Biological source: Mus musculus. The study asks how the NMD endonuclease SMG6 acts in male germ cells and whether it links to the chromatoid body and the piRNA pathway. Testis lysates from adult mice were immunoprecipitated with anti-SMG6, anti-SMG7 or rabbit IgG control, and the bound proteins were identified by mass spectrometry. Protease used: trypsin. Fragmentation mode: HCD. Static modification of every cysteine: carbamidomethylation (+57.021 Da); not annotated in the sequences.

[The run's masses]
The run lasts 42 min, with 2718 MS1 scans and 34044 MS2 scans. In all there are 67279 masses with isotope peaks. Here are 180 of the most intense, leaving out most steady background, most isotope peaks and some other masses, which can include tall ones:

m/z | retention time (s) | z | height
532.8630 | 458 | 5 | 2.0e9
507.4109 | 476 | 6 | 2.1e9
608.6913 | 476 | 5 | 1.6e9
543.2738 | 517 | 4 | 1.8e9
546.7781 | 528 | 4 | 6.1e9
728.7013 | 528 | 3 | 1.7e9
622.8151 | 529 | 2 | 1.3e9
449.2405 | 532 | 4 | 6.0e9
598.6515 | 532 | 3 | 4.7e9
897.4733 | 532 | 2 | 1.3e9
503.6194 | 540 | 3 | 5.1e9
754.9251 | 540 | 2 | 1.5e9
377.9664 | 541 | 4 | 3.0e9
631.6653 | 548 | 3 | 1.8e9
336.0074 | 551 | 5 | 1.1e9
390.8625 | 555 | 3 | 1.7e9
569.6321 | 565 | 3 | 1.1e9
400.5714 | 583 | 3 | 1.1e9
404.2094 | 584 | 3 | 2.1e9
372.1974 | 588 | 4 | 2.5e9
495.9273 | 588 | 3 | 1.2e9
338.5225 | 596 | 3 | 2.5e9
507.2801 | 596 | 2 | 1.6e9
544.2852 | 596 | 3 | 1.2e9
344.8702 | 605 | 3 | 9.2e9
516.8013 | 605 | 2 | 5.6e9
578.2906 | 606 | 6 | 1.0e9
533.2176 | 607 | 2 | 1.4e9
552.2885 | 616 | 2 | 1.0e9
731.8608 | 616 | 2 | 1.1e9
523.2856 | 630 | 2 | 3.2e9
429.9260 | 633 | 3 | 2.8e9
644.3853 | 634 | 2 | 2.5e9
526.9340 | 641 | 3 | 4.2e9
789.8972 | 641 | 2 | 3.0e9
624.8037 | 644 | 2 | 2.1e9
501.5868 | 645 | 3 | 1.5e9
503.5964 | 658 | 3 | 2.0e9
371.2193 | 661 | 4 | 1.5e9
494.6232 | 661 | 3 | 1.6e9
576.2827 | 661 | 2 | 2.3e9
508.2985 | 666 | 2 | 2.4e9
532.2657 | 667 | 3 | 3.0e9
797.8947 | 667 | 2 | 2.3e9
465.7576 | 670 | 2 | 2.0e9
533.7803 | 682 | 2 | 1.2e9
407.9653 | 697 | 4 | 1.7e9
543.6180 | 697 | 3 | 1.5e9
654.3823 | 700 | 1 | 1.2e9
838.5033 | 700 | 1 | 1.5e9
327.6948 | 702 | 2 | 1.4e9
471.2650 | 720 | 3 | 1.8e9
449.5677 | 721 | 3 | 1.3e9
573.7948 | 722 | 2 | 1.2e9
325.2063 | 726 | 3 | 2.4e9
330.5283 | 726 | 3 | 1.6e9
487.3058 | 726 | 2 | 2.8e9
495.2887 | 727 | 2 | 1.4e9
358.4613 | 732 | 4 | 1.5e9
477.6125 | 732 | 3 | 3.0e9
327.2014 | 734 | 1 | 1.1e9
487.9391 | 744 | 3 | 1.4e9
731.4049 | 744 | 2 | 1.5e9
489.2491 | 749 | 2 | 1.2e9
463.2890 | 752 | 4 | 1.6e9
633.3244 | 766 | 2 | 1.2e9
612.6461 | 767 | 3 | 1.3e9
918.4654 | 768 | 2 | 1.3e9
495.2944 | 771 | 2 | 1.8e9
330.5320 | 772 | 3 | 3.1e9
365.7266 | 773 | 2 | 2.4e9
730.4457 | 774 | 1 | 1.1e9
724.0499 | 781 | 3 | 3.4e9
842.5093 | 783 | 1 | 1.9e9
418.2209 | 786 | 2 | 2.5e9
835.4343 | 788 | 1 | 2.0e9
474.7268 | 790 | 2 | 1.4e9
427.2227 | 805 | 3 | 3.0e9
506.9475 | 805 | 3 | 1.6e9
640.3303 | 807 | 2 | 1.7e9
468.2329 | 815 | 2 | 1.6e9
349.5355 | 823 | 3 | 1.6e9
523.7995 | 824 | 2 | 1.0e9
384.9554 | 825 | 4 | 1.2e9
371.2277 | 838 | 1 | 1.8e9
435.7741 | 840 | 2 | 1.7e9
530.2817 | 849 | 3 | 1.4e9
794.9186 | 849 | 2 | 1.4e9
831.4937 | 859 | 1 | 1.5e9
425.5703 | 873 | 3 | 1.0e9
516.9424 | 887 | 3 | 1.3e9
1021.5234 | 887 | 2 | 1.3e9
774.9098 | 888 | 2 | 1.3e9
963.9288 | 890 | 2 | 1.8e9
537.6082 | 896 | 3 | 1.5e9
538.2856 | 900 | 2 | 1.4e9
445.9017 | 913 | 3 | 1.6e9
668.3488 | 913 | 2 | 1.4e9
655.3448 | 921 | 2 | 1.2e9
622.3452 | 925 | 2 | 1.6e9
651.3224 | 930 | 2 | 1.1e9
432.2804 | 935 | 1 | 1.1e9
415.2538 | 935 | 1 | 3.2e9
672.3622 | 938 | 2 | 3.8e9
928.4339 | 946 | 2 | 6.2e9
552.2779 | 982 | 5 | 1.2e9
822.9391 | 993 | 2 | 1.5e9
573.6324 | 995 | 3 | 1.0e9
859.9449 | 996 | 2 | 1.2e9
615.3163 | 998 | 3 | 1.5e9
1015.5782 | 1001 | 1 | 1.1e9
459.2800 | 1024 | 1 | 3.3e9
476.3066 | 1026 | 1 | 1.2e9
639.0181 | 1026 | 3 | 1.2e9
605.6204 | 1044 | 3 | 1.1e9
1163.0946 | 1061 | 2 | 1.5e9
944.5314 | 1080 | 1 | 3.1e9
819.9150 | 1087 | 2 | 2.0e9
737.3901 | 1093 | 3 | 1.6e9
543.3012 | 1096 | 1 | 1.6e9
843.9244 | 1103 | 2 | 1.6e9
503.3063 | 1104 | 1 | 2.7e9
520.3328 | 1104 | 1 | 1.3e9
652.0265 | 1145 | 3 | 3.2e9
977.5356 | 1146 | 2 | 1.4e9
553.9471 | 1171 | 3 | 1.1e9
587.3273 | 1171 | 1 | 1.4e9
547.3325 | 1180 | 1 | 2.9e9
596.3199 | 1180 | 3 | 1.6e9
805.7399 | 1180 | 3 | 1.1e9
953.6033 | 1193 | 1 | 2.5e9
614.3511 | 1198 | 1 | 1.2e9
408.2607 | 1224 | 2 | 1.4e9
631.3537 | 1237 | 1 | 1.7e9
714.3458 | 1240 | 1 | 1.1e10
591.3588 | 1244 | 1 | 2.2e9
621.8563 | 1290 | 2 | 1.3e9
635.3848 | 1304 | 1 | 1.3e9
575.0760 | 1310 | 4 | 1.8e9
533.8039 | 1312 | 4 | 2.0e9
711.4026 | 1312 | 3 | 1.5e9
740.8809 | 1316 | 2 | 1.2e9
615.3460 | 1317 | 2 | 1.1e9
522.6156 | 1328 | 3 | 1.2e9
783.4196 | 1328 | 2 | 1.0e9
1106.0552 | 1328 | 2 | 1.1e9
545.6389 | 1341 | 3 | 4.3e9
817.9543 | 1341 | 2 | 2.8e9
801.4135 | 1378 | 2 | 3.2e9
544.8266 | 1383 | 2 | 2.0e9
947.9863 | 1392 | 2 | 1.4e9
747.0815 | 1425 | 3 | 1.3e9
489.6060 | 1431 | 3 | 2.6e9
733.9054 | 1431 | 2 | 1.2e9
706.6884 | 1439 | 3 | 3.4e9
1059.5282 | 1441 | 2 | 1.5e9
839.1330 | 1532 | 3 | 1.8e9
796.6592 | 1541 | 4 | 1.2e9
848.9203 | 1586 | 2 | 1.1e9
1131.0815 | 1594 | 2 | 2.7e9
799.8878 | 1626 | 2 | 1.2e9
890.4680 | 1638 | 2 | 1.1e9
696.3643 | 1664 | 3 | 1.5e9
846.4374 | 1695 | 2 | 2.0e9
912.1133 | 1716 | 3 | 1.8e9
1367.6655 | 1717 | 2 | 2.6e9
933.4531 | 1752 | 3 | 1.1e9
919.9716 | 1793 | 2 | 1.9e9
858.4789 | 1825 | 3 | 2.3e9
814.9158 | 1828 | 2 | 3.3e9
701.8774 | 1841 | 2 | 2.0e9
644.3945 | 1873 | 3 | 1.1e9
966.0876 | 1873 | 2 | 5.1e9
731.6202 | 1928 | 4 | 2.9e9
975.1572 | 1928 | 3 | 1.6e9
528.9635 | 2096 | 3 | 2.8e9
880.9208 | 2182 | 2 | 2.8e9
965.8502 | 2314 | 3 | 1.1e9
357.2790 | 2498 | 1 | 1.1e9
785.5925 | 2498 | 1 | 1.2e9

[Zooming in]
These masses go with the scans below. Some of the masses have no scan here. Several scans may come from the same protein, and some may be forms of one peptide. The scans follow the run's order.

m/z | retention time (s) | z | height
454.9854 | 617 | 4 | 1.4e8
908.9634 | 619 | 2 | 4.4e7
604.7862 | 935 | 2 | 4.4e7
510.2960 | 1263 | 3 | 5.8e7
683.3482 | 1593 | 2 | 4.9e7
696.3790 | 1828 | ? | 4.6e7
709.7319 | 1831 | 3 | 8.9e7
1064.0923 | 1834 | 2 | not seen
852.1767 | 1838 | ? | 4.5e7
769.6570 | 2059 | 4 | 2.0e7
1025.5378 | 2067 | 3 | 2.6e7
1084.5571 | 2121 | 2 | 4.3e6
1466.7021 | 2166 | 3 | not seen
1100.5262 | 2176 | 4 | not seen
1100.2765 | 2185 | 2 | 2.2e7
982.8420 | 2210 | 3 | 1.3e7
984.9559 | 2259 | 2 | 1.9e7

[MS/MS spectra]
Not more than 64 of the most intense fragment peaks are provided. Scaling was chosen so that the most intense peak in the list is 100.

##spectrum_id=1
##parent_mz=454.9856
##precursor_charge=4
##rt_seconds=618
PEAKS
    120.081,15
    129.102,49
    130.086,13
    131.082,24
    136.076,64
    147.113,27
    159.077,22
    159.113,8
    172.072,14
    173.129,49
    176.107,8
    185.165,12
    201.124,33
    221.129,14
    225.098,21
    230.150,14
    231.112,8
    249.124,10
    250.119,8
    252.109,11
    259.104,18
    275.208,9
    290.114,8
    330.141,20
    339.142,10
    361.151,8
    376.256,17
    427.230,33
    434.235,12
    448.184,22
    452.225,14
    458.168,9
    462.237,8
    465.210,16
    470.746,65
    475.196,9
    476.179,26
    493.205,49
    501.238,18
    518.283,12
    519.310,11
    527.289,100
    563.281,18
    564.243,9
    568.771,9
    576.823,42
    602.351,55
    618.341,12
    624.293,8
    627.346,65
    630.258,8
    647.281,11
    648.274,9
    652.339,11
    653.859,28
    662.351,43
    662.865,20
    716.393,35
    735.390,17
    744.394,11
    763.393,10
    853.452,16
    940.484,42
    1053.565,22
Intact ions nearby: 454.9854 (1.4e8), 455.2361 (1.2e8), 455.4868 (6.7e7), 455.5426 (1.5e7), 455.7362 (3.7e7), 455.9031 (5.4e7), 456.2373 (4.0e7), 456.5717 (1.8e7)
Marked peaks: y1 +K at 147.113; y2 +K at 275.208; y3 +T at 376.256; y5 +PE at 602.351; y6 +N at 716.393; y7 +H at 853.452; y7^2 at 427.230; y8 +S at 940.484; y8^2 at 470.746; y9 +I at 1053.565; y9^2 at 527.289; y10^2 +V at 576.823; y11^2 +T at 627.346; y12^2 +A at 662.865; y13^2 +Y at 744.394; b2 +AS at 159.077; b4 +GN at 330.141; b5 +Y at 493.205; b6 +A at 564.243; y1-18 at 129.102; y1-17 at 130.086; y8-17^2 at 462.237; y9-18^2 at 518.283; y11-18^2 at 618.341; y12-18^2 at 653.859; y13-18^2 at 735.390; b5-18 at 475.196; b5-17 at 476.179; b7-18 at 647.281; a2 at 131.082; a5 at 465.210; int. GN at 172.072; int. TV-28 at 173.129; int. TV at 201.124; int. SH at 225.098; int. TK at 230.150; int. HN at 252.109; int. SGN at 259.104; int. SHN at 339.142; int. ISHN at 452.225; imm Y at 136.076
First choice: ASGNYATVISHNPETKK
Posterior probability: 0.99

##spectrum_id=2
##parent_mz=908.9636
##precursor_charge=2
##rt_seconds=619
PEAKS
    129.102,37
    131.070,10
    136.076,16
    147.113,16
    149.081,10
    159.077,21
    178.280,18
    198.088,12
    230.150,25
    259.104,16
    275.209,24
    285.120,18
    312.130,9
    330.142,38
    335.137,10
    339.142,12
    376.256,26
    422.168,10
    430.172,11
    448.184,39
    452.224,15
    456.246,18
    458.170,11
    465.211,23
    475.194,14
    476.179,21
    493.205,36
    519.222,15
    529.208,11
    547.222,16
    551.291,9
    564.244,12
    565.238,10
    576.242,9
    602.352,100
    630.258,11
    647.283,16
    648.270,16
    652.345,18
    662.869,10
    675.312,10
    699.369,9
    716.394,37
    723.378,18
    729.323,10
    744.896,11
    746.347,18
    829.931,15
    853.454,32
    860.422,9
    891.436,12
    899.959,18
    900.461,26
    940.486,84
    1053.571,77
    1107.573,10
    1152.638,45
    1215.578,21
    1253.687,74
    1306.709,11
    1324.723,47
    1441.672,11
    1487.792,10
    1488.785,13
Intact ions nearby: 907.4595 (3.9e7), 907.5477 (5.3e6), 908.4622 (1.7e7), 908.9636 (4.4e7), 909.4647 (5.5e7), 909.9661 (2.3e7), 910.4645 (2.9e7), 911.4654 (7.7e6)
The same neutral mass as scan 1, in a different charge state and at about the same time. The peaks in common include scan 1's y2, y3, y5, y6, y7, y8, y9 and y12^2.
Marked peaks: y1 +K at 147.113; y2 +K at 275.209; y3 +T at 376.256; y5 +PE at 602.352; y6 +N at 716.394; y7 +H at 853.454; y8 +S at 940.486; y9 +I at 1053.571; y10 +V at 1152.638; y11 +T at 1253.687; y12 +A at 1324.723; y12^2 at 662.869; y13 +Y at 1487.792; y15^2 +GN at 829.931; b2 +AS at 159.077; b4 +GN at 330.142; b5 +Y at 493.205; b6 +A at 564.244; b12 at 1215.578; b14 +PE at 1441.672; y1-18 at 129.102; y6-17 at 699.369; y12-18 at 1306.709; b3-18 at 198.088; b4-18 at 312.130; b5-18 at 475.194; b5-17 at 476.179; b6-17 at 547.222; b7-18 at 647.283; b8-18 at 746.347; b9-17 at 860.422; a5 at 465.211; precursor-18^2 at 899.959; int. TK at 230.150; int. SGN at 259.104; int. GNY at 335.137; int. SHN at 339.142; int. SGNY at 422.168; int. ISHN at 452.224; int. PETK at 456.246; imm Y at 136.076; precursor-18^2 13C at 900.461; y13 13C at 1488.785
First choice: ASGNYATVISHNPETKK
Posterior probability: 0.99

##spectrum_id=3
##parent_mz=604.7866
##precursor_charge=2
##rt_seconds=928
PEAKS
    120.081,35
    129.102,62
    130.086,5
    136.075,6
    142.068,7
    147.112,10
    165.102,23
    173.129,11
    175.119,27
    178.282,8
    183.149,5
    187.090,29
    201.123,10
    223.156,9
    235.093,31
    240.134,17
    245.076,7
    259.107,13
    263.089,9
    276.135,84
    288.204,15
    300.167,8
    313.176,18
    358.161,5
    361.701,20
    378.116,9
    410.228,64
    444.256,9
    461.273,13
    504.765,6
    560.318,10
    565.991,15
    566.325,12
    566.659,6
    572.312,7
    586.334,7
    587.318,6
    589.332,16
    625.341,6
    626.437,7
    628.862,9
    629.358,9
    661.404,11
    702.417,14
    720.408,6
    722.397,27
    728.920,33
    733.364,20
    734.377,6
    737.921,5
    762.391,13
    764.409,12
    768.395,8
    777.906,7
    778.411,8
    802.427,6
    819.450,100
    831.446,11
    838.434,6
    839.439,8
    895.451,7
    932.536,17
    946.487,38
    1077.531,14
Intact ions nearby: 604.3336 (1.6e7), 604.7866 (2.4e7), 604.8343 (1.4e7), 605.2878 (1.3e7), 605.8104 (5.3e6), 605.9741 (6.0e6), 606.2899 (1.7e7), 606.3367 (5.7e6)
Marked peaks: y1 +K at 147.112; y4 +SNL at 461.273; y5 +Q at 589.332; y6 +I at 702.417; y8 +DE at 946.487; y9 +M at 1077.531; b2 +MM at 263.089; b3 +D at 378.116; y1-18 at 129.102; y1-17 at 130.086; b2-18 at 245.076; a2 at 235.093
First choice: MMDEIQSNLK
Posterior probability: 0.99

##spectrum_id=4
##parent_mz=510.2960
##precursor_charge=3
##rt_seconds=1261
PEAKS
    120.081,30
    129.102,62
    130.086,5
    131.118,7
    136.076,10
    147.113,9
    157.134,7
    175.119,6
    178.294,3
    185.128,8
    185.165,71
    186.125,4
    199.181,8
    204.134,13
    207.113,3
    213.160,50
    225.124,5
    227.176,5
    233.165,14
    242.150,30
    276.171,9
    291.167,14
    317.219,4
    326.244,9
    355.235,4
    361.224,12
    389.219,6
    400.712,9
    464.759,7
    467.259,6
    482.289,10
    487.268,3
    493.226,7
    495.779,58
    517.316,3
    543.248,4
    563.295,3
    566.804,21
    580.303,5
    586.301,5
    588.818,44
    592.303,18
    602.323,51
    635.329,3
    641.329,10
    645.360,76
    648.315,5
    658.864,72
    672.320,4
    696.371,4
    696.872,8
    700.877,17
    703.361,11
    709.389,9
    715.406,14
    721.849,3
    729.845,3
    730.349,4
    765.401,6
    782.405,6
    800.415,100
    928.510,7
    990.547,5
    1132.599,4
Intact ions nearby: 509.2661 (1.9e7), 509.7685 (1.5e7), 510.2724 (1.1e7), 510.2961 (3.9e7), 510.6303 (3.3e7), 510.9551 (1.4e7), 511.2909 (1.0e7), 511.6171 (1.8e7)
Marked peaks: y1 +K at 147.113; y2 +G at 204.134; y3 +S at 291.167; y5 +SD at 493.226; y7 +PL at 703.361; y8 +P at 800.415; y8^2 at 400.712; y9 +K at 928.510; y9^2 at 464.759; y11 +GF at 1132.599; y11^2 at 566.804; y12^2 +A at 602.323; y13^2 +L at 658.864; y14^2 +L at 715.406; b2 +VL at 213.160; b3 +L at 326.244; y1-18 at 129.102; y1-17 at 130.086; y2-18 at 186.125; y8-18 at 782.405; a2 at 185.165; int. LA-28 at 157.134; int. LA at 185.128; int. LL-28 at 199.181; int. LL at 227.176; int. LAG at 242.150; int. FK at 276.171; int. LLAG at 355.235; int. LAGF at 389.219; imm F at 120.081
First choice: VLLAGFKPPLSDSGK
Posterior probability: 0.99

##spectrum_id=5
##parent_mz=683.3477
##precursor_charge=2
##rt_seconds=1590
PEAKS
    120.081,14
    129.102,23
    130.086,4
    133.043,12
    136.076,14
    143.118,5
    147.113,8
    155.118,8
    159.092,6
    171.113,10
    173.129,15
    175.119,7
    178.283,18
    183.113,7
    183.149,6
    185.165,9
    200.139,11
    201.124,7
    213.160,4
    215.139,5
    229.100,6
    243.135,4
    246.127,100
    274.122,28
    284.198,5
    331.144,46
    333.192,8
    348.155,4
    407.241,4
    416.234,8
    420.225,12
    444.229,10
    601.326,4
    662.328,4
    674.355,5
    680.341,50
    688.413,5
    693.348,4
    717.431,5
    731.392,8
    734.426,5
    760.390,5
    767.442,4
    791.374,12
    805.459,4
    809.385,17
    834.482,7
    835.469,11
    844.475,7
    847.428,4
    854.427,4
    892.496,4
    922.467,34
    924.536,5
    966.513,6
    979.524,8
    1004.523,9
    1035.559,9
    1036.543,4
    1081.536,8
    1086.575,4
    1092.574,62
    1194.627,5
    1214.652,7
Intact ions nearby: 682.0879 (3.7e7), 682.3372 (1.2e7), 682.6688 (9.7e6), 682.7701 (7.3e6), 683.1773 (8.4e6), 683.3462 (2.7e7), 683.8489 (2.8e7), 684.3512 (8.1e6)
Marked peaks: y1 +K at 147.113; y2 +W at 333.192; y3 +S at 420.225; y5 +PY at 680.341; y6 +E at 809.385; y7 +L at 922.467; y8 +L at 1035.559; y9 +G at 1092.574; b2 +CL at 274.122; b3 +G at 331.144; b4 +L at 444.229; y1-18 at 129.102; y1-17 at 130.086; y5-18 at 662.328; y6-18 at 791.374; a1 at 133.043; a2 at 246.127; a4 at 416.234; int. LG-28 at 143.118; int. LG at 171.113; int. LE-28 at 215.139; int. LE at 243.135; int. LGL at 284.198; int. PYS at 348.155; imm Y at 136.076; imm W at 159.092
First choice: CLGLLEPYSWK
Posterior probability: 0.99

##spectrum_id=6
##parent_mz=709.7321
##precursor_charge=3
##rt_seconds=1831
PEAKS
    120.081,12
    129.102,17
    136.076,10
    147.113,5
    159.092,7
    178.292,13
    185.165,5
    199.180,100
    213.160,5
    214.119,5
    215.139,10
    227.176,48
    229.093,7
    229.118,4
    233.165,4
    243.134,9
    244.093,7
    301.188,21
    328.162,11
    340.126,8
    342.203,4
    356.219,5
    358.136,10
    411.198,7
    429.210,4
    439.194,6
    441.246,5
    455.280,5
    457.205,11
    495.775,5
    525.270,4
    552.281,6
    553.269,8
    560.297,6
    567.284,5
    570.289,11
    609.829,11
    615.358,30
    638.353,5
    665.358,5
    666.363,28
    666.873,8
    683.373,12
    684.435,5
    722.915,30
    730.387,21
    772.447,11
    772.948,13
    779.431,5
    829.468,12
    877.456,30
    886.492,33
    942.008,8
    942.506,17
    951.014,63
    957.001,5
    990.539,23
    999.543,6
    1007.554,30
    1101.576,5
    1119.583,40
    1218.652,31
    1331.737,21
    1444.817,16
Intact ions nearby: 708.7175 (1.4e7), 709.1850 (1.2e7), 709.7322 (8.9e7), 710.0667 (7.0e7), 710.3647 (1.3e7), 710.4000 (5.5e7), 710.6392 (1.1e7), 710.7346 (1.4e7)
Marked peaks: y1 +K at 147.113; y3 +PG at 301.188; y6 +SRA at 615.358; y7 +D at 730.387; y8 +F at 877.456; y9 +L at 990.539; y9^2 at 495.775; y10 +E at 1119.583; y10^2 at 560.297; y11 +V at 1218.652; y11^2 at 609.829; y12 +L at 1331.737; y13 +L at 1444.817; y13^2 at 722.915; y14^2 +V at 772.447; y15^2 +N at 829.468; y16^2 +N at 886.492; y17^2 +E at 951.014; y18^2 +L at 1007.554; b2 +IL at 227.176; b3 +E at 356.219; b6 +NNV at 683.373; y1-18 at 129.102; y10-18 at 1101.576; y17-18^2 at 942.008; y17-17^2 at 942.506; b5-17 at 567.284; b6-18 at 665.358; b7-17 at 779.431; a2 at 199.180; int. VL-28 at 185.165; int. VL at 213.160; int. NV at 214.119; int. LE-28 at 215.139; int. NN at 229.093; int. VE at 229.118; int. LE at 243.134; int. EN at 244.093; int. NNV at 328.162; int. ENN-18 at 340.126; int. LVE at 342.203; int. ENN at 358.136; int. NNVL at 441.246; int. ENNV at 457.205; imm F at 120.081; y14^2 13C at 772.948
First choice: ILENNVLLVELFDSRAPGK
Posterior probability: 0.99

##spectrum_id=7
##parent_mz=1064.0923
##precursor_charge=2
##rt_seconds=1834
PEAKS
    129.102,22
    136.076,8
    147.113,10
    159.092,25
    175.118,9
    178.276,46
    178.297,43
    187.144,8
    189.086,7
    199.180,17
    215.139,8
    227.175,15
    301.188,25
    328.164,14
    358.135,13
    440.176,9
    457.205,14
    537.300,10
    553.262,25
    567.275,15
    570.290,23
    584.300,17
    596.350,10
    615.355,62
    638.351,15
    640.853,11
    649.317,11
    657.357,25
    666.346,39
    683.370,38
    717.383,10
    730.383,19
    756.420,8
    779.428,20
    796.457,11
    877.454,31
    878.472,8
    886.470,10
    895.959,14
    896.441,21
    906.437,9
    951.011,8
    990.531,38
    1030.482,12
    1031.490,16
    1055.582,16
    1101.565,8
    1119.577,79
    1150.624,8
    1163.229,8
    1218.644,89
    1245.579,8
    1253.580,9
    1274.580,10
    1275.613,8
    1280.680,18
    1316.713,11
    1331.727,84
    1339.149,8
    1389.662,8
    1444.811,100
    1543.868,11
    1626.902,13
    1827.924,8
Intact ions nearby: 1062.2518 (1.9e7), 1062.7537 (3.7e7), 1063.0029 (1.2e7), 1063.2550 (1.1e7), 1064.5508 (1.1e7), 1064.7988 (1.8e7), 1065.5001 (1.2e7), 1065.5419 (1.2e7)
The same neutral mass as scan 6, at another charge and at about the same time. Recurring here: that scan's y7, y8, y9, y10, y11, y12, y13 and y17^2.
Marked peaks: y1 +K at 147.113; y3 +PG at 301.188; y6 +SRA at 615.355; y7 +D at 730.383; y8 +F at 877.454; y9 +L at 990.531; y10 +E at 1119.577; y11 +V at 1218.644; y12 +L at 1331.727; y13 +L at 1444.811; y14 +V at 1543.868; y17^2 +ENN at 951.011; b2 +IL at 227.175; b5 +ENN at 584.300; b6 +V at 683.370; b7 +L at 796.457; b15^2 at 878.472; y1-18 at 129.102; y10-18 at 1101.565; y12-18^2 at 657.357; b5-17 at 567.275; b6-17 at 666.346; b7-17 at 779.428; a2 at 199.180; precursor-17^2 at 1055.582; int. NNV at 328.164; int. ENN at 358.135; int. ENNV at 457.205
First choice: ILENNVLLVELFDSRAPGK
Posterior probability: 0.99

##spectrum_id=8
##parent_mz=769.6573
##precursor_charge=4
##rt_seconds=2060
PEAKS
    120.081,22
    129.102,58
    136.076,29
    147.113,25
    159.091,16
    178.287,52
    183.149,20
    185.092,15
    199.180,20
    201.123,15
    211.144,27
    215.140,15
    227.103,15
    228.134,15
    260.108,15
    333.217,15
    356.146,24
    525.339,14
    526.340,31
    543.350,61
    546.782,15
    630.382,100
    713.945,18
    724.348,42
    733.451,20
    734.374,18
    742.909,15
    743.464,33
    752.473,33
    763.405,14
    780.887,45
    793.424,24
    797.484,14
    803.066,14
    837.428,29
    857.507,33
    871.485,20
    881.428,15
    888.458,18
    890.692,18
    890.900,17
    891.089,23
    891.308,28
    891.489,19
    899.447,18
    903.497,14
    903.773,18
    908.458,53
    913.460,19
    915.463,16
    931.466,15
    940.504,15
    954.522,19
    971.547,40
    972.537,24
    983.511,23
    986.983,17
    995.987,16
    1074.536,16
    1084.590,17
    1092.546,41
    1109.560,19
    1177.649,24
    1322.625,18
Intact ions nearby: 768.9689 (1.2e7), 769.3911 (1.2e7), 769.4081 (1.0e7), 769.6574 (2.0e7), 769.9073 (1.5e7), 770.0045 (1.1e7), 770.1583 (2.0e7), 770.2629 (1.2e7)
Marked peaks: y1 +K at 147.113; y3 +SV at 333.217; y5 +PL at 543.350; y6 +S at 630.382; y7 +L at 743.464; y8 +N at 857.507; y9 +N at 971.547; b6 at 793.424; b7 +D at 908.458; b9 +PS at 1092.546; b9^2 at 546.782; b12^2 +PEE at 724.348; b13^2 +I at 780.887; b14^2 +I at 837.428; b16^2 +TS at 931.466; b17^2 +E at 995.987; b19^2 +IN at 1109.560; y1-18 at 129.102; y4-17^2 at 215.140; y5-18 at 525.339; y9-17 at 954.522; y18-17^2 at 983.511; b9-18 at 1074.536; b17-18^2 at 986.983; int. PL-28 at 183.149; int. PS at 185.092; int. LS at 201.123; int. PL at 211.144; int. PE at 227.103; int. IN at 228.134; int. PEE at 356.146; imm W at 159.091; y5-18 13C at 526.340
First choice: KHLEVWDPSPEEIITSEINNLSPLSVK as its M+1 isotope
Posterior probability: 0.99

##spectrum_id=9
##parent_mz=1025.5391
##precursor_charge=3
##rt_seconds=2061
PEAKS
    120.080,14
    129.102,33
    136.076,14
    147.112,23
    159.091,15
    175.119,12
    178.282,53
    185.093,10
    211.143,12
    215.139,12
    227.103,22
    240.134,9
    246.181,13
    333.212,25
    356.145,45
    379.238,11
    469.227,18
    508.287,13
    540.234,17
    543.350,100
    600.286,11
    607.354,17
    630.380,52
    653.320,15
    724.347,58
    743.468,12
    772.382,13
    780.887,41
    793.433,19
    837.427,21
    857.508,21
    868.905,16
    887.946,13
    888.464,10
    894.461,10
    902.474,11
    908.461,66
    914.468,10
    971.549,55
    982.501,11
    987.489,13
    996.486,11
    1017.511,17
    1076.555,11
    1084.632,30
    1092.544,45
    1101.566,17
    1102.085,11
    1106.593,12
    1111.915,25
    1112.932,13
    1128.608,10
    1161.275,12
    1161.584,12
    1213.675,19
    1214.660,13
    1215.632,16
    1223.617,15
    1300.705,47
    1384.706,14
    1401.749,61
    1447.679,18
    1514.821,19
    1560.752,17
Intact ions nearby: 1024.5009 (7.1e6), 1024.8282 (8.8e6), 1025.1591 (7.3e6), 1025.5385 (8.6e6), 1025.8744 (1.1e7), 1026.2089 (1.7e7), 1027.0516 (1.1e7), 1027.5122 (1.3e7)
Marked peaks: y1 +K at 147.112; y2 +V at 246.181; y3 +S at 333.212; y5 +PL at 543.350; y6 +S at 630.380; y7 +L at 743.468; y8 +N at 857.508; y9 +N at 971.549; y10 +I at 1084.632; y11 +E at 1213.675; y12 +S at 1300.705; y13 +T at 1401.749; y14 +I at 1514.821; b4 at 508.287; b5 +V at 607.354; b6 +W at 793.433; b7 +D at 908.461; b9 +PS at 1092.544; b12 +PEE at 1447.679; b12^2 at 724.347; b13 +I at 1560.752; b13^2 at 780.887; b14^2 +I at 837.427; b15^2 +T at 887.946; y1-18 at 129.102; y4-17^2 at 215.139; int. PS at 185.093; int. PL at 211.143; int. PE at 227.103; int. PEE at 356.145; int. PEEI at 469.227; imm W at 159.091
First choice: KHLEVWDPSPEEIITSEINNLSPLSVK
Posterior probability: 0.99

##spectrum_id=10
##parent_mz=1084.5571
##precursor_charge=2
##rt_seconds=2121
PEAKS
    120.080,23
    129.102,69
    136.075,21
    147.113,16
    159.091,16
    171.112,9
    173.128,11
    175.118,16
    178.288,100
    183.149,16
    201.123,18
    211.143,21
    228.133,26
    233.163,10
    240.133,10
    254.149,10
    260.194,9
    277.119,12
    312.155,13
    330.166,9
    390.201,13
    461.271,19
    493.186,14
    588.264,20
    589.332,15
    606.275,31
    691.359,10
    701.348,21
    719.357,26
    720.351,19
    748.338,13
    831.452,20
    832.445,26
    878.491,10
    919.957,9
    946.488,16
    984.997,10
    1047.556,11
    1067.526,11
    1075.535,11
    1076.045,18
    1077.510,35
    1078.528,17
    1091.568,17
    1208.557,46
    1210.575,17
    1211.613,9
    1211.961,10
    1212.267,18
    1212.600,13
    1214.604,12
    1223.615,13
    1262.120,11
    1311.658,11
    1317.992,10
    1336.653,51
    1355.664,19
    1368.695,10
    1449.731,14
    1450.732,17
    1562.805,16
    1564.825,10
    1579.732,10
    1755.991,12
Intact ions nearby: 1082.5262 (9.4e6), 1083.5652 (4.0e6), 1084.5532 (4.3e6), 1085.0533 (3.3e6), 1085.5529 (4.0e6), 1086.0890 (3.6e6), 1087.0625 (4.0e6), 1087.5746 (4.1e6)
Relative to scan 3, the neutral mass is about 959.54 Da heavier. Recurring here: scan 3's y1, y4, y5, y8 and y9.
Marked peaks: y1 +K at 147.113; y2 +L at 260.194; y4 +SN at 461.271; y5 +Q at 589.332; y7 +EI at 831.452; y8 +D at 946.488; y9 +M at 1077.510; y10 +M at 1208.557; y11 +K at 1336.653; y12 +I at 1449.731; y13 +L at 1562.805; y15^2 +FE at 919.957; b2 +LS at 201.123; b3 +E at 330.166; b5 +FE at 606.275; b6 +L at 719.357; b7 +I at 832.445; b9 +KM at 1091.568; y1-18 at 129.102; b3-18 at 312.155; b5-18 at 588.264; b6-18 at 701.348; a2 at 173.128; a6 at 691.359; precursor-18^2 at 1075.535; precursor-17^2 at 1076.045; int. NL at 228.133; int. EF at 277.119; int. FEL at 390.201; imm F at 120.080; y12 13C at 1450.732
First choice: LSEFELIKMMDEIQSNLK
Posterior probability: 0.99

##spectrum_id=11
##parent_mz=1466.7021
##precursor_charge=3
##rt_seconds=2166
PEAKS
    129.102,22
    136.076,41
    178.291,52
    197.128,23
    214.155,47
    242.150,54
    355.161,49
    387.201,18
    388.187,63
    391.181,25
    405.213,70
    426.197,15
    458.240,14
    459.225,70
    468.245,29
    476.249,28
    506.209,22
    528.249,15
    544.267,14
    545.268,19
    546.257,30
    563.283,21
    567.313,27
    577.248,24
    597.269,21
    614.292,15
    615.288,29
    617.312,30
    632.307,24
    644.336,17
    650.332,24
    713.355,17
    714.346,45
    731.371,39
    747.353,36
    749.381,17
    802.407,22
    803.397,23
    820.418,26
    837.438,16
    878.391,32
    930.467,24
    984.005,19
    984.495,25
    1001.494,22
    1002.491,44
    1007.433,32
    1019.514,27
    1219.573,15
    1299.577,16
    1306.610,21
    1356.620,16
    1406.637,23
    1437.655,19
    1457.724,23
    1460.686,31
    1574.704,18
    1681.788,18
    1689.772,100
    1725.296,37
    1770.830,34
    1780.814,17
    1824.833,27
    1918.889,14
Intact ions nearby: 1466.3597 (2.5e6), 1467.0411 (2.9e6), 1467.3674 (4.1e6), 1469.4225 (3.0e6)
Marked peaks: y3 +KDE at 391.181; y4 +D at 506.209; y5 +A at 577.248; y7 +GL at 747.353; y8 +M at 878.391; y9 +E at 1007.433; y11 +LV at 1219.573; y12 +S at 1306.610; y13 +M at 1437.655; y14 +H at 1574.704; y16 +PV at 1770.830; y22^2 at 1299.577; y24^2 +TL at 1406.637; y29^2 at 1689.772; y30^2 +A at 1725.296; y32^2 +AQ at 1824.833; b2 +QL at 242.150; b3 +Y at 405.213; b4 +A at 476.249; b5 +S at 563.283; b7 +SV at 749.381; b8 +A at 820.418; b10 +QA at 1019.514; y31-17^2 at 1780.814; b3-18 at 387.201; b3-17 at 388.187; b4-18 at 458.240; b4-17 at 459.225; b5-18 at 545.268; b5-17 at 546.257; b6-18 at 632.307; b7-18 at 731.371; b8-18 at 802.407; b8-17 at 803.397; b9-18 at 930.467; b10-18 at 1001.494; b10-17 at 1002.491; b13-17 at 1356.620; a2 at 214.155; precursor-17^3 at 1460.686; int. PV at 197.128; int. PEQ at 355.161; int. QAPE at 426.197; int. PEQI at 468.245; int. PEQIV at 567.313; imm Y at 136.076
First choice: QLYASSVAQAPEQIVTLYEDEQYPVHMSLVEMGLADKDE as its M+1 isotope
Posterior probability: 0.99

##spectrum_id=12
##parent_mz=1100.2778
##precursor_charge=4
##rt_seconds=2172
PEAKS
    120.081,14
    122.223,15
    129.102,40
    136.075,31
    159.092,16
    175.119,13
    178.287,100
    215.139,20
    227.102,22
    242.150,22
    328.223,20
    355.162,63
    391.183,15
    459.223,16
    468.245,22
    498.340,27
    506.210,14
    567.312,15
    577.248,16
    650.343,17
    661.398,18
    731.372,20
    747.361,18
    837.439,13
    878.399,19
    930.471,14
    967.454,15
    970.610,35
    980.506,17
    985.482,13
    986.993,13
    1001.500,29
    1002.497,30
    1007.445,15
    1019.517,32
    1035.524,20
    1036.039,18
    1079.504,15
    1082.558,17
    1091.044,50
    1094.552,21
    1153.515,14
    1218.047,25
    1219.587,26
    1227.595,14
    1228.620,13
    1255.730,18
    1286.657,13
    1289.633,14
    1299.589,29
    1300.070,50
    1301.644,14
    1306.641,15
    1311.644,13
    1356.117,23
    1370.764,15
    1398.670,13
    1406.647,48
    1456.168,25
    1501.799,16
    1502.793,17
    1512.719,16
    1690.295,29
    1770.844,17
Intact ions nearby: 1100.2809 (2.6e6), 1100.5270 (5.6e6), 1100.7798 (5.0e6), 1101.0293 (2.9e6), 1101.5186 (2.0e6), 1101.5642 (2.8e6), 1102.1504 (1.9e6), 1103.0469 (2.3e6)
Marked peaks: y3 +KDE at 391.183; y4 +D at 506.210; y5 +A at 577.248; y7 +GL at 747.361; y8 +M at 878.399; y9 +E at 1007.445; y11 +LV at 1219.587; y12 +S at 1306.641; y16 at 1770.844; y17^2 +Y at 967.454; y20^2 +DEQ at 1153.515; y21^2 +E at 1218.047; y22^2 +Y at 1299.589; y23^2 +L at 1356.117; y24^2 +T at 1406.647; y25^2 +V at 1456.168; y26^2 +I at 1512.719; b2 +QL at 242.150; b10 at 1019.517; b4-17 at 459.223; b7-18 at 731.372; b9-18 at 930.471; b10-18 at 1001.500; b10-17 at 1002.497; b12-18 at 1227.595; int. PEQ at 355.162; int. PEQI at 468.245; int. PEQIV at 567.312; imm Y at 136.075
First choice: QLYASSVAQAPEQIVTLYEDEQYPVHMSLVEMGLADKDE as its M+1 isotope
Posterior probability: 0.98

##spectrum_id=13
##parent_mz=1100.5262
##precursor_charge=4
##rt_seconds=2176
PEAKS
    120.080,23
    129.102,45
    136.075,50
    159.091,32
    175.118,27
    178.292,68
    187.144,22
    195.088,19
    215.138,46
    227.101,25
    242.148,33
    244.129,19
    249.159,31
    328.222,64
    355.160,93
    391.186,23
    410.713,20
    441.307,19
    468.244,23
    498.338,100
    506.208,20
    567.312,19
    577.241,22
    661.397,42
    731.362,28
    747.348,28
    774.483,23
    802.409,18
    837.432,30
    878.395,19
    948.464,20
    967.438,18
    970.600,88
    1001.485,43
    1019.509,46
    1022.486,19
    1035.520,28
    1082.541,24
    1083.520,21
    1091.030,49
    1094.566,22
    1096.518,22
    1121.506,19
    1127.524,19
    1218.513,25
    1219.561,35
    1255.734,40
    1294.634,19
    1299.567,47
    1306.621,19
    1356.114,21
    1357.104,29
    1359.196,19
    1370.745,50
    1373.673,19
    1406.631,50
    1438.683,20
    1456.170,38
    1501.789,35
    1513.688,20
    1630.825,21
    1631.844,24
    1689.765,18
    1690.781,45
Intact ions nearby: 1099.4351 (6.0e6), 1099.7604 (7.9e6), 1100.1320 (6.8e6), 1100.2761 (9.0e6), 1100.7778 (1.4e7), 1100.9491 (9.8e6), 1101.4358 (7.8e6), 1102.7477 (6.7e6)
Marked peaks: y3 +KDE at 391.186; y4 +D at 506.208; y5 +A at 577.241; y7 +GL at 747.348; y8 +M at 878.395; y12 at 1306.621; y17^2 at 967.438; y22^2 at 1299.567; y23^2 +L at 1356.114; y24^2 +T at 1406.631; y25^2 +V at 1456.170; y29^2 at 1689.765; b2 +QL at 242.148; b9 at 948.464; b10 +A at 1019.509; b13 +PEQ at 1373.673; y18-18^2 at 1022.486; b7-18 at 731.362; b8-18 at 802.409; b10-18 at 1001.485; int. PEQ at 355.160; int. PEQI at 468.244; int. PEQIV at 567.312; imm Y at 136.075
First choice: QLYASSVAQAPEQIVTLYEDEQYPVHMSLVEMGLADKDE as its M+2 isotope
Posterior probability: 0.90

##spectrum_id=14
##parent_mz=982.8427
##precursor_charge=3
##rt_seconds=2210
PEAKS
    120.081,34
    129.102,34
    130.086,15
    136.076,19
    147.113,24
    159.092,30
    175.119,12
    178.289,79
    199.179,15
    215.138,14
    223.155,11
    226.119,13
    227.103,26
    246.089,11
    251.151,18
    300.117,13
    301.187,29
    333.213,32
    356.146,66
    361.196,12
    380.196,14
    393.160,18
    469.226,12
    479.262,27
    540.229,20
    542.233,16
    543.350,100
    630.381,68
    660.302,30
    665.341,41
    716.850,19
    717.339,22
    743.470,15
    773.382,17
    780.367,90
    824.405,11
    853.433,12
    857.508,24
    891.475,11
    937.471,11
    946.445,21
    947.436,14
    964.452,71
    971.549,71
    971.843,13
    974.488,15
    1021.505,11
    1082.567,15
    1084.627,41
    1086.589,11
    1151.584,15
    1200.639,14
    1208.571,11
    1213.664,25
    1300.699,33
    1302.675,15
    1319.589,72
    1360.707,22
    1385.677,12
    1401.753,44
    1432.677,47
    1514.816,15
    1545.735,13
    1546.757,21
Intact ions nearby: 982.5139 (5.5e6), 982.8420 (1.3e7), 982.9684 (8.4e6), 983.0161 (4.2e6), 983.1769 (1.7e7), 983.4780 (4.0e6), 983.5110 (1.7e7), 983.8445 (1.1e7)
Relative to scan 9, this peptide measures about 128.09 Da lighter. Recurring here: scan 9's y6, y7, y8, y9, y10, y11, y12 and y13. Shifted by that mass: that scan's b4 to 380.196 (b3 here), b5 to 479.262 (b4 here), b6 to 665.341 (b5 here), b7 to 780.367 (b6 here), b9 to 964.452 (b8 here).
Marked peaks: y1 +K at 147.113; y3 +SV at 333.213; y5 +PL at 543.350; y6 +S at 630.381; y7 +L at 743.470; y8 +N at 857.508; y9 +N at 971.549; y10 +I at 1084.627; y11 +E at 1213.664; y12 +S at 1300.699; y13 +T at 1401.753; b2 +HL at 251.151; b3 +E at 380.196; b4 +V at 479.262; b5 +W at 665.341; b6 +D at 780.367; b8 +PS at 964.452; b11 +PEE at 1319.589; b11^2 at 660.302; b12 +I at 1432.677; b12^2 at 716.850; b13^2 +I at 773.382; y1-18 at 129.102; y1-17 at 130.086; y4-17^2 at 215.138; b8-18 at 946.445; a2 at 223.155; int. PE at 227.103; int. DPS at 300.117; int. PEE at 356.146; int. PEEI at 469.226; int. PSPEE at 540.229; imm W at 159.092
First choice: HLEVWDPSPEEIITSEINNLSPLSVK
Posterior probability: 0.99

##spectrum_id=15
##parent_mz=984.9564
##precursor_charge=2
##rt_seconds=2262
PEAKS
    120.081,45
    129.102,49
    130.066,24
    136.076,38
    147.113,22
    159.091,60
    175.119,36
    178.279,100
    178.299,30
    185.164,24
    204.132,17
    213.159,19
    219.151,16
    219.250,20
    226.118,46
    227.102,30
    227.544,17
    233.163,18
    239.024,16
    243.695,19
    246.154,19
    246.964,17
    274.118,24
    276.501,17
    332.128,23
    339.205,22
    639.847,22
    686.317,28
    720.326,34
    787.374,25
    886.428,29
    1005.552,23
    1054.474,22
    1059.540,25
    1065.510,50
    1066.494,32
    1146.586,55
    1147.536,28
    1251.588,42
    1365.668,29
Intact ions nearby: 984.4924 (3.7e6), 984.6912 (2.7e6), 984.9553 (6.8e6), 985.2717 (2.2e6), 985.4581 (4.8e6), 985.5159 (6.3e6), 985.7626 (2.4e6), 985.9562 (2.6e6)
Marked peaks: y1 +K at 147.113; y2 +G at 204.132; y6 at 720.326; y9 +TMI at 1065.510; y10 +W at 1251.588; b2 +WS at 274.118; y1-18 at 129.102; int. MEA at 332.128; imm W at 159.091
First choice: WSMEALWTMIDCLQGK
Posterior probability: 0.90

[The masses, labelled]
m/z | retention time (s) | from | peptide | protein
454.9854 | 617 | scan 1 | ASGNYATVISHNPETKK | Rpl8
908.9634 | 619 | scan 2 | ASGNYATVISHNPETKK | Rpl8
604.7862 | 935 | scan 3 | MMDEIQSNLK | Rnf17
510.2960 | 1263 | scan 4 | VLLAGFKPPLSDSGK | Rnf17
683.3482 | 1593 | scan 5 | CLGLLEPYSWK | Rnf17
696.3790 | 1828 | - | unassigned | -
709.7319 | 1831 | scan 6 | ILENNVLLVELFDSRAPGK | Rnf17
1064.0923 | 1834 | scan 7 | ILENNVLLVELFDSRAPGK | Rnf17
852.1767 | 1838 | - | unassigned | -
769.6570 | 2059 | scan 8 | KHLEVWDPSPEEIITSEINNLSPLSVK as its M+1 isotope | Rnf17
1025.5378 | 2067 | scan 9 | KHLEVWDPSPEEIITSEINNLSPLSVK | Rnf17
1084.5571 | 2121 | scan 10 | LSEFELIKMMDEIQSNLK | Rnf17
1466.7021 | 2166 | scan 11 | QLYASSVAQAPEQIVTLYEDEQYPVHMSLVEMGLADKDE as its M+1 isotope | Rnf17
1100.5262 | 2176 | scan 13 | QLYASSVAQAPEQIVTLYEDEQYPVHMSLVEMGLADKDE as its M+2 isotope | Rnf17
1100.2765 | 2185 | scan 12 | QLYASSVAQAPEQIVTLYEDEQYPVHMSLVEMGLADKDE as its M+1 isotope | Rnf17
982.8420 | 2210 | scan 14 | HLEVWDPSPEEIITSEINNLSPLSVK | Rnf17
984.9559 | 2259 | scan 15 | WSMEALWTMIDCLQGK | Rnf17

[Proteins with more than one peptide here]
- Scans 3, 4, 5, 6, 7, 8, 9, 10, 11, 12, 13, 14 and 15: 9 peptides of RING finger protein 17 (Rnf17, Q99MV7). These scans cover residues 853-871, 900-926, 1220-1248, 1563-1577 and 1586-1640 of its 1640 residues.